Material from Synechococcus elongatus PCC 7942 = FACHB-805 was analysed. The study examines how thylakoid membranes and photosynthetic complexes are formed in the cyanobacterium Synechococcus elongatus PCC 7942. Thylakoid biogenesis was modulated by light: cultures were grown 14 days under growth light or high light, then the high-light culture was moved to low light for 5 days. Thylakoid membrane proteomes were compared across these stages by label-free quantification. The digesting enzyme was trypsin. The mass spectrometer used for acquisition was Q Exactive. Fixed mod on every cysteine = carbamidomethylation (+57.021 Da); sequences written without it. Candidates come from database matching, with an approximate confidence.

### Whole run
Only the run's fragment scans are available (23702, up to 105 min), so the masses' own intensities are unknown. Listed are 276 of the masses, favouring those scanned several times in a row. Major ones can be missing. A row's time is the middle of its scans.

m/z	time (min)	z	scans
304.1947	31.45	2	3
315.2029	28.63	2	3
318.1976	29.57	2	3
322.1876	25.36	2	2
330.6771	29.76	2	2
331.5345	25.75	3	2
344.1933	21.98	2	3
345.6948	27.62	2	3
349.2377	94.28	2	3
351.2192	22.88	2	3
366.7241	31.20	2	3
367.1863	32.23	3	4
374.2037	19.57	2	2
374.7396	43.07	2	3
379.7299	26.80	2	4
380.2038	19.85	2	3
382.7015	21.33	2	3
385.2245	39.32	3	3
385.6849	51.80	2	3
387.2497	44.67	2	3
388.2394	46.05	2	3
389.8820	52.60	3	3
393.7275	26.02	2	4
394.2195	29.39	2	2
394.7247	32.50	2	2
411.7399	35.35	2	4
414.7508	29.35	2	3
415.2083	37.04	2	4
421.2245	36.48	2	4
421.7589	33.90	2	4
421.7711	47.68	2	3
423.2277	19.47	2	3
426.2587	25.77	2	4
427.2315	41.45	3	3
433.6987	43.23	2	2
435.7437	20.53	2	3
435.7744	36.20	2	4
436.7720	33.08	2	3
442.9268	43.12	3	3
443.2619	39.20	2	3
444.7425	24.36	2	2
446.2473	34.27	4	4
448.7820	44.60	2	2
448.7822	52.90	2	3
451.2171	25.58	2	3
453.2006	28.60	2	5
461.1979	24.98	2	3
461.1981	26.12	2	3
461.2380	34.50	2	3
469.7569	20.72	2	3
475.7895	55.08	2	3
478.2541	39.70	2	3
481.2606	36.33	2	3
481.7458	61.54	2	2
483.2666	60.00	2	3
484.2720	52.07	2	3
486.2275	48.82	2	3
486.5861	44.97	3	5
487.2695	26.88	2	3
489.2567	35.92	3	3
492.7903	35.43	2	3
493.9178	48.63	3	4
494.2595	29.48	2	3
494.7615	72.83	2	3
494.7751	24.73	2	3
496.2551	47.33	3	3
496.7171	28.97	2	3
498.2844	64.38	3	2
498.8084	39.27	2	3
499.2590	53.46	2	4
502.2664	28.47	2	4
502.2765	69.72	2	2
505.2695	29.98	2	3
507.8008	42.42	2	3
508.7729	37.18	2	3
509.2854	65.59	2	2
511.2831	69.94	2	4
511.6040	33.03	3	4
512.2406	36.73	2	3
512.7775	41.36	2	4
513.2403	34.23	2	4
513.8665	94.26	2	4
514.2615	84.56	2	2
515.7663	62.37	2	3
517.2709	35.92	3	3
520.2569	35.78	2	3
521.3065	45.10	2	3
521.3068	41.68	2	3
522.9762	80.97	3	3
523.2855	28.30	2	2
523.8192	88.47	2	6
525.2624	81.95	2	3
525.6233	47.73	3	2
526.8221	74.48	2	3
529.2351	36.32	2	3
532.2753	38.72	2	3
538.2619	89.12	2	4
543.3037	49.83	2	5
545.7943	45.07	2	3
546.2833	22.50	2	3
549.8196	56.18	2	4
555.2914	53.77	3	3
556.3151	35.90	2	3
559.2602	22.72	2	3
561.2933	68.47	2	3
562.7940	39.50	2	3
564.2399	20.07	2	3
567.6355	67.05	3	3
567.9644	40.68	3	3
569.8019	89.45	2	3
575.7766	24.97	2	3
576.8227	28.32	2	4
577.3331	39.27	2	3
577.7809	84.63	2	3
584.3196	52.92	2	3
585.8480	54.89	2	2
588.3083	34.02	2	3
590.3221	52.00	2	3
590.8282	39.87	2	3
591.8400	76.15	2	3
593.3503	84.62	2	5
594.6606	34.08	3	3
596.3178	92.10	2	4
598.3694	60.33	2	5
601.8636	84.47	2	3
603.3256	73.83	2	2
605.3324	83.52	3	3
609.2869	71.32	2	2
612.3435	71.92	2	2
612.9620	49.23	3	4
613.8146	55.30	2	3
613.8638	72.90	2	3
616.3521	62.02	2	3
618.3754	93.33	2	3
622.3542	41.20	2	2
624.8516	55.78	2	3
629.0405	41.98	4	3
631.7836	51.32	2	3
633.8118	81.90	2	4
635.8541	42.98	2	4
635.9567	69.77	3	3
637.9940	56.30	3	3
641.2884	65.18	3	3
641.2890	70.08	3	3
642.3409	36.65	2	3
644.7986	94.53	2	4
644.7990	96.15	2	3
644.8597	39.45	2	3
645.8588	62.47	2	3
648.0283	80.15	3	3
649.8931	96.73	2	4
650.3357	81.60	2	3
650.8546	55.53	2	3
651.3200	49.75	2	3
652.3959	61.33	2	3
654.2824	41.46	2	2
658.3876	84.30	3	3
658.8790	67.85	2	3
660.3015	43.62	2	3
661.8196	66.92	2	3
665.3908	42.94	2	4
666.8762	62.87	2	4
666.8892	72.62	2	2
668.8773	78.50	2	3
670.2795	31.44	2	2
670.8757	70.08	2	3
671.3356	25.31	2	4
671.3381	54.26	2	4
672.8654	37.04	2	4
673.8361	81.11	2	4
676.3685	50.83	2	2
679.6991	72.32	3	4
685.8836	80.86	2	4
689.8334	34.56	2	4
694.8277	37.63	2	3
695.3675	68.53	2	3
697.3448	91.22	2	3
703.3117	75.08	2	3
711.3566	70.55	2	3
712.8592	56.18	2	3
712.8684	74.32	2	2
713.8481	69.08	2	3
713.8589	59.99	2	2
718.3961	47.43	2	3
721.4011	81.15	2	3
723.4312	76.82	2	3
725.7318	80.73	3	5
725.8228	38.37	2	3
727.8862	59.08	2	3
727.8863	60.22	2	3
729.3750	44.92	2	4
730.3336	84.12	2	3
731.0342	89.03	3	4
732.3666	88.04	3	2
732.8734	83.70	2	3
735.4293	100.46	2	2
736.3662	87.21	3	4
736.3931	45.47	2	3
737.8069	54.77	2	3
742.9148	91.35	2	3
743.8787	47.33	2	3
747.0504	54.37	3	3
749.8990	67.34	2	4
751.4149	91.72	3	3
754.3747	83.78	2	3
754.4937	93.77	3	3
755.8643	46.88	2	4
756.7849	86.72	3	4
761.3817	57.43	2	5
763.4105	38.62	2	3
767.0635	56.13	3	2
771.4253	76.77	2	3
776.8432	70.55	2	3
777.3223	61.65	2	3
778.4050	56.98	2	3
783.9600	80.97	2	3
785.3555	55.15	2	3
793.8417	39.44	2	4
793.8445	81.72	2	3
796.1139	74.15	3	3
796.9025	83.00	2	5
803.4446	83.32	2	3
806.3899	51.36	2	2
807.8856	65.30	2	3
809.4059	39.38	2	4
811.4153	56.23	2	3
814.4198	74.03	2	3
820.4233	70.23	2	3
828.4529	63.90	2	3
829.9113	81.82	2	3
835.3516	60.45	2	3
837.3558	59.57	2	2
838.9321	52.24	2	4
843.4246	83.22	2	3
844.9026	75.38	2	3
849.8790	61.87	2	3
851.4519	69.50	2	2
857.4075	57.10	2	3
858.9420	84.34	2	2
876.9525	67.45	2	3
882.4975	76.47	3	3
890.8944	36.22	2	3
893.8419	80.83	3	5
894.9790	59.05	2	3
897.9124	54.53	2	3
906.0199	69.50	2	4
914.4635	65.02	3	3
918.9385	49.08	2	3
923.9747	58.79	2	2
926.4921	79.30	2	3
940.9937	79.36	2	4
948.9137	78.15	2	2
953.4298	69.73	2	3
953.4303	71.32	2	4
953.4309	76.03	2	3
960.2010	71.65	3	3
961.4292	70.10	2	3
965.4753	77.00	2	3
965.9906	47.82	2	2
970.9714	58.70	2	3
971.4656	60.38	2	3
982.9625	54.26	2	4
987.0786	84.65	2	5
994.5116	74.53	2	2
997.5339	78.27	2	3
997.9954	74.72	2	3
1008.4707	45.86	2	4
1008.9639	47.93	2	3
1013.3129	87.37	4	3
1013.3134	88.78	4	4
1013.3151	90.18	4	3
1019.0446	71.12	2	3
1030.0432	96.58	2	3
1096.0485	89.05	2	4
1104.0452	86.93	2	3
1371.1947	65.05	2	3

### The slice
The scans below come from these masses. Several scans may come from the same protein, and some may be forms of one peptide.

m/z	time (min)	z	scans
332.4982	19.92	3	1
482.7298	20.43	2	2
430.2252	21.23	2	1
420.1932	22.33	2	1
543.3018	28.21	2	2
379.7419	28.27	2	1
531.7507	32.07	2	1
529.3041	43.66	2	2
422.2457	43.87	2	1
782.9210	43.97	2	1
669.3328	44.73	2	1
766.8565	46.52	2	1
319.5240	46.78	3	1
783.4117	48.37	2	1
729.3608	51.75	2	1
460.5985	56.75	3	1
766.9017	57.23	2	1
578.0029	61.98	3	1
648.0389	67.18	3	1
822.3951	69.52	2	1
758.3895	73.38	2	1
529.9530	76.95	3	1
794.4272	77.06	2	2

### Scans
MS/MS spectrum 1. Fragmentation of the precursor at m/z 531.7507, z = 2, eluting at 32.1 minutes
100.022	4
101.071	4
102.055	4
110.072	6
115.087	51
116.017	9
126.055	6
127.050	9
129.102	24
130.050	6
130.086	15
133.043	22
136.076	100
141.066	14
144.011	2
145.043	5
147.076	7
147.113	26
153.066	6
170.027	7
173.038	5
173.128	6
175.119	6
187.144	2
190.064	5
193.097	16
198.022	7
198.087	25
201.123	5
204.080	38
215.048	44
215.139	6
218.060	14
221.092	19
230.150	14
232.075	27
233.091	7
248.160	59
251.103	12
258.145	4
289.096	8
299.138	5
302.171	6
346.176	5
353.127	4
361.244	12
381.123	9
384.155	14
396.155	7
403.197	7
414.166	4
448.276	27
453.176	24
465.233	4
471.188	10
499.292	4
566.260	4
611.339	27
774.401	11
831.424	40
Candidate: ACGYYSITK 99%
From: Transcriptional regulator AbrB (Synpcc7942_1969, Q31LS0)
Peak assignments: y_1-18 (129.102); y_1-17 (130.086); imm. C(cam) (133.043); imm. Y (136.076); y_1 (147.113); internal SI-28 (173.128); internal IT-28 (187.144); internal CG-28 (190.064); internal GY-28 (193.097); internal SI (201.123); a_2 (204.080); internal IT (215.139); internal CG (218.060); internal GY (221.092); y_2-18 (230.150); b_2 (232.075); internal YS-18 (233.091); y_2 (248.160); internal YS (251.103); b_3 (289.096); internal SIT (302.171); y_3 (361.244); internal CGY (381.123); internal GYY (384.155); internal YYS-18 (396.155); internal YYS (414.166); y_4 (448.276); internal YSIT (465.233); internal GYYS (471.188); y_5 (611.339); y_6 (774.401); y_7 (831.424)

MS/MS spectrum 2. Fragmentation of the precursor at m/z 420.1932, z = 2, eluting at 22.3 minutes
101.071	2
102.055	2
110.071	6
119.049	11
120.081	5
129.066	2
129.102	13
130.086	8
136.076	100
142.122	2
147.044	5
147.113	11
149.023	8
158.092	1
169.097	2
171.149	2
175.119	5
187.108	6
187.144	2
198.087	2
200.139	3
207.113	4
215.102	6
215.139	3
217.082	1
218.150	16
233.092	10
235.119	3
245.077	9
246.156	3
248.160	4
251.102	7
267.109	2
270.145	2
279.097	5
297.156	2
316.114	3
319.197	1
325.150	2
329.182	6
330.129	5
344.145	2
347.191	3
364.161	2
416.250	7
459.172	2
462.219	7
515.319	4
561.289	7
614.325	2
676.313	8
Candidate: YDVDEAK 99%
From: DNA-directed RNA polymerase subunit beta (rpoB, Q31N17)
Peak assignments: imm. E (102.055); y_1-18 (129.102); y_1-17 (130.086); imm. Y (136.076); y_1 (147.113); internal DV-28 (187.108); y_2-18 (200.139); internal DV (215.102); internal DE-28 (217.082); y_2 (218.150); internal DE (245.077); a_2 (251.102); b_2 (279.097); internal DEA (316.114); y_3-18 (329.182); internal DVD (330.129); internal VDE (344.145); y_3 (347.191); internal DVDE (459.172); y_4 (462.219); y_5 (561.289); y_6 (676.313)

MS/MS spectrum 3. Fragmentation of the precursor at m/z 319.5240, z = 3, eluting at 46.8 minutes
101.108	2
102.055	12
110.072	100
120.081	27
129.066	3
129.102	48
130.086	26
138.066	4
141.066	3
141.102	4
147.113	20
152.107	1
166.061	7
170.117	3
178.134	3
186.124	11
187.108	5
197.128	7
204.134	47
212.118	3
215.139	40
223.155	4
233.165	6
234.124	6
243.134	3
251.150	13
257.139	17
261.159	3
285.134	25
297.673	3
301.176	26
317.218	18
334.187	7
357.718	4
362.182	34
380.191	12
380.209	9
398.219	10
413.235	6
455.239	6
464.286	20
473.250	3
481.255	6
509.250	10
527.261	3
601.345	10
Candidate: LELHFLGK 99%
From: DNA-directed RNA polymerase subunit beta (rpoB, Q31N17)
Peak assignments: imm. K (101.108); imm. E (102.055); imm. H (110.072); imm. F (120.081); y_1-18 (129.102); y_1-17 (130.086); y_1 (147.113); y_2-18 (186.124); y_2-17 (187.108); y_2 (204.134); a_2 (215.139); internal LH-28 (223.155); internal FL-28 (233.165); b_2 (243.134); internal LH (251.150); internal HF-28 (257.139); internal FL (261.159); internal HF (285.134); y_5(2+) (301.176); y_3 (317.218); y_6(2+) (357.718); internal ELH-18 (362.182); internal ELH (380.191); internal LHF (398.219); y_7-18(2+) (413.235); internal HFLG (455.239); y_4 (464.286); internal ELHF (527.261); y_5 (601.345)

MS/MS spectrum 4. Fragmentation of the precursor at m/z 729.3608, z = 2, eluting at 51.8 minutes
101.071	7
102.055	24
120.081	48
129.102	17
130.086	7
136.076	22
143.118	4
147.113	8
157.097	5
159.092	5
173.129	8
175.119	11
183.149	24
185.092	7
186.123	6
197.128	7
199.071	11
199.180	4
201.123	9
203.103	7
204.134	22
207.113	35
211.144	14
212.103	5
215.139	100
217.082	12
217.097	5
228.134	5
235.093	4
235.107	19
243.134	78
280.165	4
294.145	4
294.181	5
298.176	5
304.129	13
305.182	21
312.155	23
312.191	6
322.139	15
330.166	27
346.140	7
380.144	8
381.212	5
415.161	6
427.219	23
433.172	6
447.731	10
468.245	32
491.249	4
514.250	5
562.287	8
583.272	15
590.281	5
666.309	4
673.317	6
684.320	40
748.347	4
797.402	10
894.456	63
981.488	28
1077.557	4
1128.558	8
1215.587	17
Candidate: LESFSPITDYTGK 99%
From: DNA-directed RNA polymerase subunit beta (rpoB, Q31N17)
Peak assignments: imm. E (102.055); imm. F (120.081); y_1-18 (129.102); y_1-17 (130.086); imm. Y (136.076); y_1 (147.113); internal SP-28 (157.097); internal PI-28 (183.149); internal SP (185.092); y_2-18 (186.123); internal ES-18 (199.071); y_2 (204.134); internal SF-28 (207.113); internal PI (211.144); a_2 (215.139); internal ES (217.082); internal SF-18 (217.097); internal SF (235.107); b_2 (243.134); internal SPI-18 (280.165); internal PIT-18 (294.181); internal SPI (298.176); internal SFS-18 (304.129); y_3 (305.182); b_3-18 (312.155); internal PIT (312.191); internal SFS (322.139); b_3 (330.166); internal TDY (380.144); internal PITD (427.219); y_8(2+) (447.731); y_4 (468.245); y_9(2+) (491.249); y_5 (583.272); internal PITDY (590.281); y_6-18 (666.309); y_6 (684.320); y_7 (797.402); y_8 (894.456); y_9 (981.488); y_10 (1128.558); y_11 (1215.587)

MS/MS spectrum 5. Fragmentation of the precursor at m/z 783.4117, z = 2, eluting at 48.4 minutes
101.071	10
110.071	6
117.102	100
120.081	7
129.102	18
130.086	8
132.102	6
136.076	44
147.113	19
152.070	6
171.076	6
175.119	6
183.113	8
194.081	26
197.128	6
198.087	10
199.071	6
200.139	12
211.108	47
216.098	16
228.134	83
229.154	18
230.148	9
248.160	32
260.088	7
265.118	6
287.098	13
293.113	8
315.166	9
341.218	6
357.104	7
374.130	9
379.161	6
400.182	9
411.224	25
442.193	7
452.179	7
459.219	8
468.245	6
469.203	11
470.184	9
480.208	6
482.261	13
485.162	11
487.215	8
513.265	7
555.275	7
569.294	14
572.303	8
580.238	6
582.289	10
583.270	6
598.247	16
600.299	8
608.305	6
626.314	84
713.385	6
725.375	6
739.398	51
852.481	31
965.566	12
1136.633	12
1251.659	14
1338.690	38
Candidate: VQSN(+0.98)GNLLIGSAYTK 99%
From: Transcriptional regulator AbrB (Synpcc7942_1969, Q31LS0)
Peak assignments: imm. Q (101.071); y_1-18 (129.102); y_1-17 (130.086); imm. Y (136.076); y_1 (147.113); internal QS-18 (198.087); a_2 (200.139); b_2-17 (211.108); internal QS (216.098); b_2 (228.134); y_2-18 (230.148); y_2 (248.160); internal SN(+0.98)G (260.088); internal YT (265.118); internal N(+0.98)GN (287.098); b_3 (315.166); internal NLL (341.218); internal SN(+0.98)GN (374.130); internal GSAY (379.161); internal N(+0.98)GNL (400.182); y_3 (411.224); a_5 (459.219); b_5-18 (469.203); b_5-17 (470.184); y_4 (482.261); b_5 (487.215); y_5 (569.294); y_6-18 (608.305); y_6 (626.314); y_7 (739.398); y_8 (852.481); y_9 (965.566); y_11 (1136.633); y_12 (1251.659); y_13 (1338.690)

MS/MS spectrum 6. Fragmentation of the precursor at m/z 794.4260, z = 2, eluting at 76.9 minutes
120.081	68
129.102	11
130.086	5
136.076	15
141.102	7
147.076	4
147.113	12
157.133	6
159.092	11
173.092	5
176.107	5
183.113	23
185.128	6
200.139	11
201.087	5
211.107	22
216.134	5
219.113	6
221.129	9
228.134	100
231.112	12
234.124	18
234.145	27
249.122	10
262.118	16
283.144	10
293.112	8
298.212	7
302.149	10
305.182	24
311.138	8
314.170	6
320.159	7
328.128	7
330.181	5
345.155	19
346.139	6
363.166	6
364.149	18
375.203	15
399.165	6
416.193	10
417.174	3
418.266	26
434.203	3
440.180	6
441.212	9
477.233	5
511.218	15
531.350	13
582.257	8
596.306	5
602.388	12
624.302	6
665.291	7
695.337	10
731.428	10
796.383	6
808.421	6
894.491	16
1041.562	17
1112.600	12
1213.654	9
Candidate: INFTAFYEALLASK 99%
From: Transcriptional regulator AbrB (Synpcc7942_1969, Q31LS0)
Peak assignments: imm. F (120.081); y_1-18 (129.102); y_1-17 (130.086); imm. Y (136.076); y_1 (147.113); internal AL-28 (157.133); internal TA (173.092); internal AL (185.128); a_2 (200.139); internal EA (201.087); b_2-17 (211.107); y_2-18 (216.134); internal AF (219.113); internal FT-28 (221.129); b_2 (228.134); internal FT-18 (231.112); internal NF-28 (234.124); y_2 (234.145); internal FT (249.122); internal NF (262.118); internal FY-28 (283.144); internal YE (293.112); internal ALL (298.212); internal FTA-18 (302.149); y_3 (305.182); internal FY (311.138); internal EAL (314.170); internal FTA (320.159); internal NFT-18 (345.155); internal YEA-18 (346.139); internal NFT (363.166); internal YEA (364.149); b_3 (375.203); y_4 (418.266); internal NFTA (434.203); internal FYE (440.180); internal YEAL (477.233); internal AFYE (511.218); y_5 (531.350); y_6 (602.388); y_7 (731.428); y_8 (894.491); y_9 (1041.562); y_10 (1112.600); y_11 (1213.654)

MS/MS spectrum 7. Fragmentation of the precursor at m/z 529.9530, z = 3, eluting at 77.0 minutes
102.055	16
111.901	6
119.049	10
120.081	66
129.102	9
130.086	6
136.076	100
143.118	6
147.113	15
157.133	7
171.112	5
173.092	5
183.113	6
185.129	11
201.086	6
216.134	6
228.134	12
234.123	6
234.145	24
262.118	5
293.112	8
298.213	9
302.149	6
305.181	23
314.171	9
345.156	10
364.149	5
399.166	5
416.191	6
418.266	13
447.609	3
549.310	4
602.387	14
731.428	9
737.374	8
The same neutral mass as scan 6, at another charge and at about the same time. Recurring here: scan 6's b_2, y_1, y_2, y_3, y_4, y_6 and y_7.
Candidate: INFTAFYEALLASK 99%
From: Transcriptional regulator AbrB (Synpcc7942_1969, Q31LS0)
Peak assignments: imm. E (102.055); imm. F (120.081); y_1-18 (129.102); y_1-17 (130.086); imm. Y (136.076); y_1 (147.113); internal AL-28 (157.133); internal TA (173.092); internal AL (185.129); internal EA (201.086); y_2-18 (216.134); b_2 (228.134); internal NF-28 (234.123); y_2 (234.145); internal NF (262.118); internal YE (293.112); internal ALL (298.213); y_3 (305.181); internal EAL (314.171); internal YEA (364.149); y_4 (418.266); y_6 (602.387); y_7 (731.428)

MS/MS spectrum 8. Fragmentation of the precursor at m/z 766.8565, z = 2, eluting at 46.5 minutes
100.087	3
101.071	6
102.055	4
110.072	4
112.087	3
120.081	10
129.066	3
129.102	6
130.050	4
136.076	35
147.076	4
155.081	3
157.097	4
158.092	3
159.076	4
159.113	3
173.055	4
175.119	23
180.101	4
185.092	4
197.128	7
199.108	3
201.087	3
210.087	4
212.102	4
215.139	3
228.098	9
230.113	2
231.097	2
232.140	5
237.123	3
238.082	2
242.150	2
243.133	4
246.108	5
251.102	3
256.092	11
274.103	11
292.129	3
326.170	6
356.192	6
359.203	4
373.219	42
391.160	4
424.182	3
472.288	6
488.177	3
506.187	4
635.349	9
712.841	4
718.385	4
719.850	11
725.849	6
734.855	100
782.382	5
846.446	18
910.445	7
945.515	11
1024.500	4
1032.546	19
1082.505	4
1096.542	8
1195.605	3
Candidate: DGTYSVQM(+15.99)YVPTR 99%
From: DNA-directed RNA polymerase subunit beta (rpoB, Q31N17)
Peak assignments: imm. Q (101.071); imm. R-17 (112.087); imm. Y (136.076); y_1-17 (158.092); b_2 (173.055); y_1 (175.119); a_3 (246.108); b_3-18 (256.092); b_3 (274.103); y_3-17 (356.192); y_3 (373.219); y_4 (472.288); b_5-18 (506.187); y_5 (635.349); y_6-64 (718.385); parent-64(2+) (734.855); y_6 (782.382); y_7-64 (846.446); y_7 (910.445); y_8-64 (945.515); y_9-64 (1032.546); y_9 (1096.542); y_10-64 (1195.605)

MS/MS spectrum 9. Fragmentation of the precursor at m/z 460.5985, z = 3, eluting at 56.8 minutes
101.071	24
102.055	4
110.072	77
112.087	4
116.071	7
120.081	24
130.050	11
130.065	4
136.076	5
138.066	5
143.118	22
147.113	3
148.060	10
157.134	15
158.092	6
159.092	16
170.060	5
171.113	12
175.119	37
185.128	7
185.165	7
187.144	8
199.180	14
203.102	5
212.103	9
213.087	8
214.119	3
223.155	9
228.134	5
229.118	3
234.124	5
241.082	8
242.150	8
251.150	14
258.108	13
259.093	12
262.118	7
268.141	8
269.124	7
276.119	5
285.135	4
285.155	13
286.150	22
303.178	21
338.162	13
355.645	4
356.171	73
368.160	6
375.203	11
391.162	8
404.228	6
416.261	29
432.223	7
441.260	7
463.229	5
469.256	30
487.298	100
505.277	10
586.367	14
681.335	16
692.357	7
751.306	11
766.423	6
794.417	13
Candidate: AFHLPDLVAIQR 99%
From: DNA-directed RNA polymerase subunit beta (rpoB, Q31N17)
Peak assignments: imm. Q (101.071); imm. H (110.072); imm. R-17 (112.087); imm. F (120.081); internal VA-28 (143.118); internal AI-28 (157.134); y_1-17 (158.092); internal VA (171.113); y_1 (175.119); internal AI (185.128); internal PD (213.087); internal HL-28 (223.155); internal DL (229.118); internal IQ (242.150); internal HL (251.150); internal FH (285.135); y_2-17 (286.150); y_2 (303.178); b_3-18 (338.162); b_3 (356.171); y_3 (416.261); a_4 (441.260); internal HLPD (463.229); b_4 (469.256); y_4 (487.298); y_5 (586.367); b_6 (681.335); a_7 (766.423); b_7 (794.417)

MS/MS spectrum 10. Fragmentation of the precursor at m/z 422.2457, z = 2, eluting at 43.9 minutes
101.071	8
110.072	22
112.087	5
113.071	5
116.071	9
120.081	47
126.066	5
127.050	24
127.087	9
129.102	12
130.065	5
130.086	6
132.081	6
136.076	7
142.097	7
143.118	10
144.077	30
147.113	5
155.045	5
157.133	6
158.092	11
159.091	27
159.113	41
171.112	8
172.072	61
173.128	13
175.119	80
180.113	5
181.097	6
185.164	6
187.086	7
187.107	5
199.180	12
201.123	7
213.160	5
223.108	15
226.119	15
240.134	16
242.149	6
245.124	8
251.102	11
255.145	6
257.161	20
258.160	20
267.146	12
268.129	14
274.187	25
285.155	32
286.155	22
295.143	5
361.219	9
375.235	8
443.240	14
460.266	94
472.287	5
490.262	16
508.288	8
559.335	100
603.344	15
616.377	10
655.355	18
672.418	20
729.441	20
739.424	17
Candidate: NGLVWVR 99%
From: DNA-directed RNA polymerase subunit beta (rpoB, Q31N17)
Peak assignments: imm. R-17 (112.087); internal GL-28 (143.118); a_2 (144.077); b_2-17 (155.045); y_1-17 (158.092); imm. W (159.091); internal GL (171.112); b_2 (172.072); y_1 (175.119); internal LV-28 (185.164); internal LV (213.160); a_3 (257.161); internal VW-28 (258.160); b_3-18 (267.146); b_3-17 (268.129); y_2 (274.187); b_3 (285.155); internal VW (286.155); y_3-17 (443.240); y_3 (460.266); y_4 (559.335); y_5 (672.418); y_6 (729.441)

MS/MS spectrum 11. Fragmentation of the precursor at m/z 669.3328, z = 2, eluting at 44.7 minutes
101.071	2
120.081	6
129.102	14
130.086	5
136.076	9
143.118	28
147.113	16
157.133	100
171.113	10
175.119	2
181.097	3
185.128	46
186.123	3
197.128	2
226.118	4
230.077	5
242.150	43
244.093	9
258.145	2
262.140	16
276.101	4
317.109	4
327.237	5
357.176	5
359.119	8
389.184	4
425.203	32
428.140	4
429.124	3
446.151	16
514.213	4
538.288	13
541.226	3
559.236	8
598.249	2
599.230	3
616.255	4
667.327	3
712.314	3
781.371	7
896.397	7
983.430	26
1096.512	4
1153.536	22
Candidate: ALGLSDNEIYDK 99%
From: DNA-directed RNA polymerase subunit beta (rpoB, Q31N17)
Peak assignments: y_1-18 (129.102); y_1-17 (130.086); imm. Y (136.076); internal LG-28 (143.118); y_1 (147.113); a_2 (157.133); internal LG (171.113); b_2 (185.128); internal DN (230.077); b_3 (242.150); internal NE (244.093); internal GLS (258.145); y_2 (262.140); internal SDN (317.109); internal NEI (357.176); internal DNE (359.119); y_3 (425.203); internal SDNE (446.151); y_4 (538.288); y_5 (667.327); y_6 (781.371); y_7 (896.397); y_8 (983.430); y_9 (1096.512); y_10 (1153.536)

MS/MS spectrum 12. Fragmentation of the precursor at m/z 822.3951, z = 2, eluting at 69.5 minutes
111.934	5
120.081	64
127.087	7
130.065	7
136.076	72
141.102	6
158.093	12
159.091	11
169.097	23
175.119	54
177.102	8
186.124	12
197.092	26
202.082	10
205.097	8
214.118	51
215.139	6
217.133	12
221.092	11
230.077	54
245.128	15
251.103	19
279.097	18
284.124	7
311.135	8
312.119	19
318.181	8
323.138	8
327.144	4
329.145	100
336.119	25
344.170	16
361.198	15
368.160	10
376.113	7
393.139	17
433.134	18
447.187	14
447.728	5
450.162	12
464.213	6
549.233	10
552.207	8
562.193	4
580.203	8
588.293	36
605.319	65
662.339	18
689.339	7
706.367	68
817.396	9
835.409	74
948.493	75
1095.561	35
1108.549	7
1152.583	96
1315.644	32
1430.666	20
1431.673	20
Candidate: VNDYGFIETPFWR 99%
From: DNA-directed RNA polymerase subunit beta (rpoB, Q31N17)
Peak assignments: imm. F (120.081); imm. Y (136.076); y_1-17 (158.093); imm. W (159.091); y_1 (175.119); internal GF-28 (177.102); a_2 (186.124); b_2-17 (197.092); internal ND-28 (202.082); internal GF (205.097); b_2 (214.118); internal PF-28 (217.133); internal YG (221.092); internal ND (230.077); internal PF (245.128); internal DY-28 (251.103); internal DY (279.097); b_3-18 (311.135); b_3-17 (312.119); internal GFI (318.181); b_3 (329.145); internal DYG (336.119); y_2-17 (344.170); y_2 (361.198); internal YGF (368.160); internal NDY (393.139); internal NDYG (450.162); b_5 (549.233); y_4-17 (588.293); y_4 (605.319); y_5-17 (689.339); y_5 (706.367); y_6-18 (817.396); y_6 (835.409); y_7 (948.493); y_8 (1095.561); y_9 (1152.583); y_10 (1315.644); y_11 (1430.666); y_11 iso1 (1431.673)

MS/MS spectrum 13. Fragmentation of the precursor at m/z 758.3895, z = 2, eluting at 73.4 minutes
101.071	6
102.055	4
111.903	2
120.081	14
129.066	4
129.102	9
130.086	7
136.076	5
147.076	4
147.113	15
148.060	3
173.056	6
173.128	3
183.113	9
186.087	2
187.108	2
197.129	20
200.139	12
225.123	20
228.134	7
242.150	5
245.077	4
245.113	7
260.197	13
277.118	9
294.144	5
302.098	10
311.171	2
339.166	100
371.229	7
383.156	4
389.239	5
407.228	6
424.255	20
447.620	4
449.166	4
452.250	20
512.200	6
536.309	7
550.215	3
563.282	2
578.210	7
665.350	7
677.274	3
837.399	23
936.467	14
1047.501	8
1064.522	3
Candidate: (-17.03)-QLNLQVGDEFEIK 99%
From: Transcriptional regulator AbrB (Synpcc7942_1969, Q31LS0)
Peak assignments: imm. Q (101.071); imm. E (102.055); imm. F (120.081); y_1-18 (129.102); y_1-17 (130.086); y_1 (147.113); internal GD (173.056); a_2 (197.129); internal LN-28 (200.139); b_2 (225.123); internal LN (228.134); internal LQ (242.150); internal DE (245.077); y_2 (260.197); internal EF (277.118); internal GDE (302.098); a_3 (311.171); b_3 (339.166); y_3-18 (371.229); y_3 (389.239); a_4 (424.255); internal GDEF (449.166); b_4 (452.250); y_4 (536.309); b_5-17 (563.282); y_5 (665.350); y_7 (837.399); y_8 (936.467); y_9-17 (1047.501); y_9 (1064.522)

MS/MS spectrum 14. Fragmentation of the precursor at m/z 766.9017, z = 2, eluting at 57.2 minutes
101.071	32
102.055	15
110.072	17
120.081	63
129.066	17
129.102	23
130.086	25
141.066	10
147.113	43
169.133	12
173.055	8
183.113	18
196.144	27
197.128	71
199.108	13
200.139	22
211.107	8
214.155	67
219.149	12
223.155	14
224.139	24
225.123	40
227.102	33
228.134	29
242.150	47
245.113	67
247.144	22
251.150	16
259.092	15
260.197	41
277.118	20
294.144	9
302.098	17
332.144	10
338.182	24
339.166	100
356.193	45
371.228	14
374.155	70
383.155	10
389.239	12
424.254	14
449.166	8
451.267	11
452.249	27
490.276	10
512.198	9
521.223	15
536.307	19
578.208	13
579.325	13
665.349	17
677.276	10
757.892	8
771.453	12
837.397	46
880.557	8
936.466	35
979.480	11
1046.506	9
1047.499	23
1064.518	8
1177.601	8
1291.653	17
Against scan 13, this peptide measures about 17.02 Da heavier. Recurring here: that scan's y_1, y_2, y_3, y_4, y_5, y_7, y_8 and y_9. Shifted by that mass: that scan's b_2 to 242.150, b_3 to 356.193.
Candidate: QLNLQVGDEFEIK 99%
From: Transcriptional regulator AbrB (Synpcc7942_1969, Q31LS0)
Peak assignments: a_1 (101.071); imm. E (102.055); imm. F (120.081); y_1-18 (129.102); y_1-17 (130.086); y_1 (147.113); internal GD (173.055); internal LN-28 (200.139); a_2 (214.155); b_2-18 (224.139); b_2-17 (225.123); internal LN (228.134); b_2 (242.150); y_2 (260.197); internal EF (277.118); internal GDE (302.098); b_3-18 (338.182); b_3-17 (339.166); b_3 (356.193); y_3-18 (371.228); y_3 (389.239); internal GDEF (449.166); b_4-18 (451.267); b_4-17 (452.249); y_4 (536.307); b_5-18 (579.325); y_5 (665.349); parent-18(2+) (757.892); y_7 (837.397); y_8 (936.466); b_9-18 (979.480); y_9-18 (1046.506); y_9-17 (1047.499); y_9 (1064.518); y_10 (1177.601); y_11 (1291.653)

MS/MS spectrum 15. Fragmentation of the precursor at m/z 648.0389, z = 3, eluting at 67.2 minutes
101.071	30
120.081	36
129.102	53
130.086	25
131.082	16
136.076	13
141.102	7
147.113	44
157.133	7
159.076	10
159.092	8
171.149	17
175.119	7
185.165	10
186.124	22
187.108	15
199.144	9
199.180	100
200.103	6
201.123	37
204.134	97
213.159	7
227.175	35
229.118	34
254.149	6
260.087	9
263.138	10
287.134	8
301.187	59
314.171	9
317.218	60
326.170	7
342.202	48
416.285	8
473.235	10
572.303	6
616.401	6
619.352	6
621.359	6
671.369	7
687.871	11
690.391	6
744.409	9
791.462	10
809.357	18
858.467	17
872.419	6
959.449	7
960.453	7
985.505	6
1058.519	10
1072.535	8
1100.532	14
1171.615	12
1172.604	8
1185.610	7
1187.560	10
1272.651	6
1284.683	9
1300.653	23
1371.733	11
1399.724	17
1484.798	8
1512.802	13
Candidate: no reliable match

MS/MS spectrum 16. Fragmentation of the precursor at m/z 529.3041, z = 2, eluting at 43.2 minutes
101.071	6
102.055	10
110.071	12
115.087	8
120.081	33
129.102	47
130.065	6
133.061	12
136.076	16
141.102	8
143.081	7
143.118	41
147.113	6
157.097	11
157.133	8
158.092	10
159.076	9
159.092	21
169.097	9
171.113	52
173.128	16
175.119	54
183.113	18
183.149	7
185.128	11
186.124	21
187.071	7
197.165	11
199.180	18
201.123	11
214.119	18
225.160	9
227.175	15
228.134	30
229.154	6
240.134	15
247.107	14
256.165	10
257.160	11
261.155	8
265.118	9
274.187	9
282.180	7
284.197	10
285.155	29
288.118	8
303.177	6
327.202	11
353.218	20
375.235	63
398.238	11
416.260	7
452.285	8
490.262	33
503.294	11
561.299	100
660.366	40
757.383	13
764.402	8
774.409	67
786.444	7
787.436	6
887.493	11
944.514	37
Candidate: LGLNVADTVR 99%
From: DNA-directed RNA polymerase subunit beta (rpoB, Q31N17)
Peak assignments: a_2 (143.118); y_1-17 (158.092); internal AD-28 (159.076); b_2 (171.113); internal TV-28 (173.128); y_1 (175.119); internal TV-18 (183.113); internal NV-28 (186.124); internal AD (187.071); internal TV (201.123); internal NV (214.119); internal LN (228.134); y_2-17 (257.160); y_2 (274.187); b_3 (284.197); internal GLN (285.155); internal ADT (288.118); internal LNV (327.202); y_3 (375.235); b_4 (398.238); y_4 (490.262); y_5 (561.299); y_6 (660.366); y_7-17 (757.383); y_7 (774.409); y_8 (887.493); y_9 (944.514)

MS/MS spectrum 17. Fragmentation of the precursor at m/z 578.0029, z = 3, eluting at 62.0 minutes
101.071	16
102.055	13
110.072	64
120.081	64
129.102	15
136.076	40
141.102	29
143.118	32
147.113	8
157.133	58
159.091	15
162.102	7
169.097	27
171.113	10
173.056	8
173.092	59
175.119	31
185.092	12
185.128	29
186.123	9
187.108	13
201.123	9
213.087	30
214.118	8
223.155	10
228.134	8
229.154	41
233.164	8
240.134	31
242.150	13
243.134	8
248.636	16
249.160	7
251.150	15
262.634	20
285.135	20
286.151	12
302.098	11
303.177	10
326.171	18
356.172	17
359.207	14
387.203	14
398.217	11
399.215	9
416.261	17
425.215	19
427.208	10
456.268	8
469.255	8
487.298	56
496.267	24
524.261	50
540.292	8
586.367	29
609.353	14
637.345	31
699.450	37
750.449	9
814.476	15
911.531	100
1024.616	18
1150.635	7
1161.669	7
Against scan 9, this peptide measures about 352.21 Da heavier. The peaks in common include scan 9's y_1, y_2, y_3, y_4 and y_5.
Candidate: LAPAAFHLPDLVAIQR 99%
From: DNA-directed RNA polymerase subunit beta (rpoB, Q31N17)
Peak assignments: imm. Q (101.071); imm. H (110.072); imm. F (120.081); a_2 (157.133); y_1 (175.119); b_2 (185.128); internal APA (240.134); y_2-17 (286.151); y_2 (303.177); internal LPD (326.171); internal AFH (356.172); internal PAAF (387.203); internal FHL (398.217); y_3 (416.261); internal AAFH (427.208); y_8(2+) (456.268); internal AFHL (469.255); y_4 (487.298); internal PAAFH (524.261); y_5 (586.367); internal PAAFHL (637.345); y_6 (699.450); y_7 (814.476); y_8 (911.531); y_9 (1024.616); y_10 (1161.669)

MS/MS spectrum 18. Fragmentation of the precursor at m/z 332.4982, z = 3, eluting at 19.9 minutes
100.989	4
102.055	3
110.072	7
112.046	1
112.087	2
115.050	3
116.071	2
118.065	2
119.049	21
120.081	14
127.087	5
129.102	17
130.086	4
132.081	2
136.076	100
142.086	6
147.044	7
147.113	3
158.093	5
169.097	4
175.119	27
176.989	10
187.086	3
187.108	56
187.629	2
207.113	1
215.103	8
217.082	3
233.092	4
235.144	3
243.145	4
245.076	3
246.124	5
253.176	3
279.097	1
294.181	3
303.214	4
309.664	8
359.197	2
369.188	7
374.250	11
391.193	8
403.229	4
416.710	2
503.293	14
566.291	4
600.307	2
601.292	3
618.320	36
Against scan 2, this peptide measures about 156.10 Da heavier. Shared peaks include scan 2's b_2. Moved by the same mass: scan 2's y_1 to 303.214 (y_2 here), y_2 to 374.250 (y_3 here), y_3 to 503.293 (y_4 here), y_4 to 618.320 (y_5 here).
Candidate: YDVDEAKR 99%
From: DNA-directed RNA polymerase subunit beta (rpoB, Q31N17)
Peak assignments: imm. E (102.055); imm. R-17 (112.087); imm. Y (136.076); y_1-17 (158.093); y_1 (175.119); internal DV-28 (187.108); y_3(2+) (187.629); internal DV (215.103); internal DE-28 (217.082); y_4-18(2+) (243.145); internal DE (245.076); b_2 (279.097); y_2 (303.214); y_5(2+) (309.664); y_6(2+) (359.197); y_3 (374.250); y_7(2+) (416.710); y_4 (503.293); y_5-18 (600.307); y_5-17 (601.292); y_5 (618.320)

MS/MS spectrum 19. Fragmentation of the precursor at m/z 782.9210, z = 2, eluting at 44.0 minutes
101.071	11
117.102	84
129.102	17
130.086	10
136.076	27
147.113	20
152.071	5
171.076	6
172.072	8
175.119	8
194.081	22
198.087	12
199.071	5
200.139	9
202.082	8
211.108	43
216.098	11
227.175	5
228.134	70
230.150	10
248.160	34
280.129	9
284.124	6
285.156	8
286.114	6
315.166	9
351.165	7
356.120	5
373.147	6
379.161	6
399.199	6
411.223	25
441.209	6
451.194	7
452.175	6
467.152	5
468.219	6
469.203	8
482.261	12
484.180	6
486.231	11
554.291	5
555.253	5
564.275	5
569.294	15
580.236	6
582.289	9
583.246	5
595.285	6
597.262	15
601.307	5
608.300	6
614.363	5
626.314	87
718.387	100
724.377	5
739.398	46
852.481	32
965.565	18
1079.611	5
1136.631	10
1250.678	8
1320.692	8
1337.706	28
Relative to scan 5, the neutral mass is about 0.98 Da lighter. Recurring here: scan 5's y_3, y_4, y_5, y_6, y_7, y_8, y_9 and y_11. Shifted by that mass: that scan's b_5 to 486.231, y_12 to 1250.678, y_13 to 1337.706.
Candidate: VQSNGNLLIGSAYTK 99%
From: Transcriptional regulator AbrB (Synpcc7942_1969, Q31LS0)
Peak assignments: imm. Q (101.071); y_1-18 (129.102); y_1-17 (130.086); imm. Y (136.076); y_1 (147.113); internal NG (172.072); internal QS-18 (198.087); a_2 (200.139); internal SN (202.082); b_2-17 (211.108); internal QS (216.098); internal LL (227.175); b_2 (228.134); y_2-18 (230.150); y_2 (248.160); internal GNL (285.156); internal NGN (286.114); b_3 (315.166); internal SNGN (373.147); internal GSAY (379.161); internal NGNL (399.199); y_3 (411.223); b_5-18 (468.219); b_5-17 (469.203); y_4 (482.261); b_5 (486.231); y_5 (569.294); b_6-17 (583.246); y_6-18 (608.300); y_6 (626.314); y_14-18(2+) (724.377); y_7 (739.398); y_8 (852.481); y_9 (965.565); y_10 (1079.611); y_11 (1136.631); y_12 (1250.678); y_13 (1337.706)

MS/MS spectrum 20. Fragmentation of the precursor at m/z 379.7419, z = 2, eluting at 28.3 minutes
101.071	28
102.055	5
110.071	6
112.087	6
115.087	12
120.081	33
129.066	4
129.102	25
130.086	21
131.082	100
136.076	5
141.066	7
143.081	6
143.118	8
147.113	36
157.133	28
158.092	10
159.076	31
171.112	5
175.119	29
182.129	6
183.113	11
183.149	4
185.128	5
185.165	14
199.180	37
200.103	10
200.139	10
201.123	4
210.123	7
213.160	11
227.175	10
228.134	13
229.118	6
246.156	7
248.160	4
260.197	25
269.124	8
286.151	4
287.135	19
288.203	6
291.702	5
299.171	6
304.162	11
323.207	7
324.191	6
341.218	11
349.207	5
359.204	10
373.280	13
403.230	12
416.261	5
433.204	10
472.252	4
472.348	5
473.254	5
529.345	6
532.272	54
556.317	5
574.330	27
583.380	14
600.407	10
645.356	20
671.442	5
Candidate: SAQVLLK 99%
From: DNA-directed RNA polymerase subunit beta (rpoB, Q31N17)
Peak assignments: imm. Q (101.071); y_1-18 (129.102); y_1-17 (130.086); a_2 (131.082); b_2-18 (141.066); y_1 (147.113); b_2 (159.076); y_2 (260.197); b_3-18 (269.124); b_3 (287.135); internal AQV (299.171); internal QVL (341.218); y_3 (373.280); y_4 (472.348); y_5-17 (583.380); y_5 (600.407); y_6 (671.442)

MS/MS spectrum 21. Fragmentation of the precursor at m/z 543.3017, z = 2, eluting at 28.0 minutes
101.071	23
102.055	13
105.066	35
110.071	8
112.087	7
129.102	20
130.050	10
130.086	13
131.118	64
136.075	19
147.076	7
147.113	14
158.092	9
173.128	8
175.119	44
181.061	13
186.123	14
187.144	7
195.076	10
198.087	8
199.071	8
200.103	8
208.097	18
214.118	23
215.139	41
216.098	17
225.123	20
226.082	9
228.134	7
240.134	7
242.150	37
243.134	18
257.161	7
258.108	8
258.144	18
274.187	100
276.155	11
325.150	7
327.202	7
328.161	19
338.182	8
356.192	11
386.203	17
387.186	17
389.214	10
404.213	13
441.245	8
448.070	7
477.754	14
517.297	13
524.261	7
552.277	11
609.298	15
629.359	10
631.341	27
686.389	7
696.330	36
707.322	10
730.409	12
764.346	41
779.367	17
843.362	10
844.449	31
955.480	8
Candidate: LQNVNLQEK 99%
From: Large ribosomal subunit protein bL28 (rpmB, Q31S95)
Peak assignments: imm. Q (101.071); imm. E (102.055); y_1-18 (129.102); y_1-17 (130.086); y_1 (147.113); b_2-17 (225.123); b_2 (242.150); y_2-18 (258.144); y_2 (276.155); internal VNL (327.202); internal NVN (328.161); b_3-18 (338.182); b_3 (356.192); y_3-18 (386.203); y_3-17 (387.186); y_3 (404.213); internal NVNL (441.245); y_8-18(2+) (477.754); y_4 (517.297); b_5-17 (552.277); y_5 (631.341); y_6 (730.409); y_7 (844.449); y_8-17 (955.480)

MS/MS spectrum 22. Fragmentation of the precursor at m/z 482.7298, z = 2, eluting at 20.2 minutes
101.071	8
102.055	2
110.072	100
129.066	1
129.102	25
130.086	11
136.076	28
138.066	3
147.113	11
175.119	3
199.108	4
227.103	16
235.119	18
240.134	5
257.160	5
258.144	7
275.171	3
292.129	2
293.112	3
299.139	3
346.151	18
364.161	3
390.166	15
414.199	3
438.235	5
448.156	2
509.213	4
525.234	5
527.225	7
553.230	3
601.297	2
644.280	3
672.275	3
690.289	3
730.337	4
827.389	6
Candidate: HPEYYQK 99%
From: DNA-directed RNA polymerase subunit beta (rpoB, Q31N17)
Peak assignments: imm. Q (101.071); imm. E (102.055); imm. H (110.072); y_1-18 (129.102); y_1-17 (130.086); imm. Y (136.076); y_1 (147.113); internal PE-28 (199.108); internal PE (227.103); b_2 (235.119); y_2-18 (257.160); y_2-17 (258.144); y_2 (275.171); internal YQ (292.129); internal EY (293.112); b_3-18 (346.151); b_3 (364.161); internal PEY (390.166); y_6(2+) (414.199); y_3 (438.235); b_4-18 (509.213); b_4 (527.225); internal PEYY (553.230); y_4 (601.297); b_5-18 (672.275); b_5 (690.289); y_5 (730.337); y_6 (827.389)

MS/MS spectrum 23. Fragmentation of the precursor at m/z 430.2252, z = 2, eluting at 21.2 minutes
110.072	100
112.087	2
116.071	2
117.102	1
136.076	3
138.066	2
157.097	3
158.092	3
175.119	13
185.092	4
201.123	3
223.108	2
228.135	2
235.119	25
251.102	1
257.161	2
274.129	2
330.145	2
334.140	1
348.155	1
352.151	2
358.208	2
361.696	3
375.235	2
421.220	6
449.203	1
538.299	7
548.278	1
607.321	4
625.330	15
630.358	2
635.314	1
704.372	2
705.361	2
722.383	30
Candidate: HPSYTVR 99%
From: Transcriptional regulator AbrB (Synpcc7942_1969, Q31LS0)
Peak assignments: imm. H (110.072); imm. R-17 (112.087); imm. Y (136.076); internal PS-28 (157.097); y_1-17 (158.092); y_1 (175.119); internal PS (185.092); internal TV (201.123); internal SY-28 (223.108); b_2 (235.119); internal SY (251.102); y_2-17 (257.161); internal PSY-18 (330.145); internal SYT-18 (334.140); internal PSY (348.155); internal SYT (352.151); y_3-17 (358.208); y_6(2+) (361.696); y_3 (375.235); parent-18(2+) (421.220); internal PSYT (449.203); y_4 (538.299); y_5-18 (607.321); y_5 (625.330); y_6-18 (704.372); y_6-17 (705.361); y_6 (722.383)

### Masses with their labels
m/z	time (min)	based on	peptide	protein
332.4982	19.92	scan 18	YDVDEAKR	rpoB
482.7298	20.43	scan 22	HPEYYQK	rpoB
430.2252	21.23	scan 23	HPSYTVR	Transcriptional regulator AbrB (Q31LS0)
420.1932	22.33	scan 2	YDVDEAK	rpoB
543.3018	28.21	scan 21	LQNVNLQEK	rpmB
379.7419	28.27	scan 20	SAQVLLK	rpoB
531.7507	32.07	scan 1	ACGYYSITK	Transcriptional regulator AbrB (Q31LS0)
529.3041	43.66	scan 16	LGLNVADTVR	rpoB
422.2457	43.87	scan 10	NGLVWVR	rpoB
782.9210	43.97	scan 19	VQSNGNLLIGSAYTK	Transcriptional regulator AbrB (Q31LS0)
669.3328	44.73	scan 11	ALGLSDNEIYDK	rpoB
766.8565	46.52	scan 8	DGTYSVQM(+15.99)YVPTR	rpoB
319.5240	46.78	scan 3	LELHFLGK	rpoB
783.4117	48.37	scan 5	VQSN(+0.98)GNLLIGSAYTK	Transcriptional regulator AbrB (Q31LS0)
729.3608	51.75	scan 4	LESFSPITDYTGK	rpoB
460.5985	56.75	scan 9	AFHLPDLVAIQR	rpoB
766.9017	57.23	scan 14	QLNLQVGDEFEIK	Transcriptional regulator AbrB (Q31LS0)
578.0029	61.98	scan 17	LAPAAFHLPDLVAIQR	rpoB
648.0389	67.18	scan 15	no label	-
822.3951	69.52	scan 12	VNDYGFIETPFWR	rpoB
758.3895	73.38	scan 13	(-17.03)-QLNLQVGDEFEIK	Transcriptional regulator AbrB (Q31LS0)
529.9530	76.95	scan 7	INFTAFYEALLASK	Transcriptional regulator AbrB (Q31LS0)
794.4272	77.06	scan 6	INFTAFYEALLASK	Transcriptional regulator AbrB (Q31LS0)

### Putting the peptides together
- Scans 1, 5, 6, 7, 13, 14, 19 and 23: 5 peptides of Transcriptional regulator AbrB (Synpcc7942_1969, Q31LS0). These scans cover residues 30-38, 44-57 and 71-105 of its 125 residues.
- Scans 2, 3, 4, 8, 9, 10, 11, 12, 16, 17, 18, 20 and 22: 13 peptides of DNA-directed RNA polymerase subunit beta (rpoB, Q31N17). These scans cover residues 7-22, 37-57, 66-73, 75-87, 167-173, 181-199, 202-208, 268-277 and 442-454 of its 1100 residues.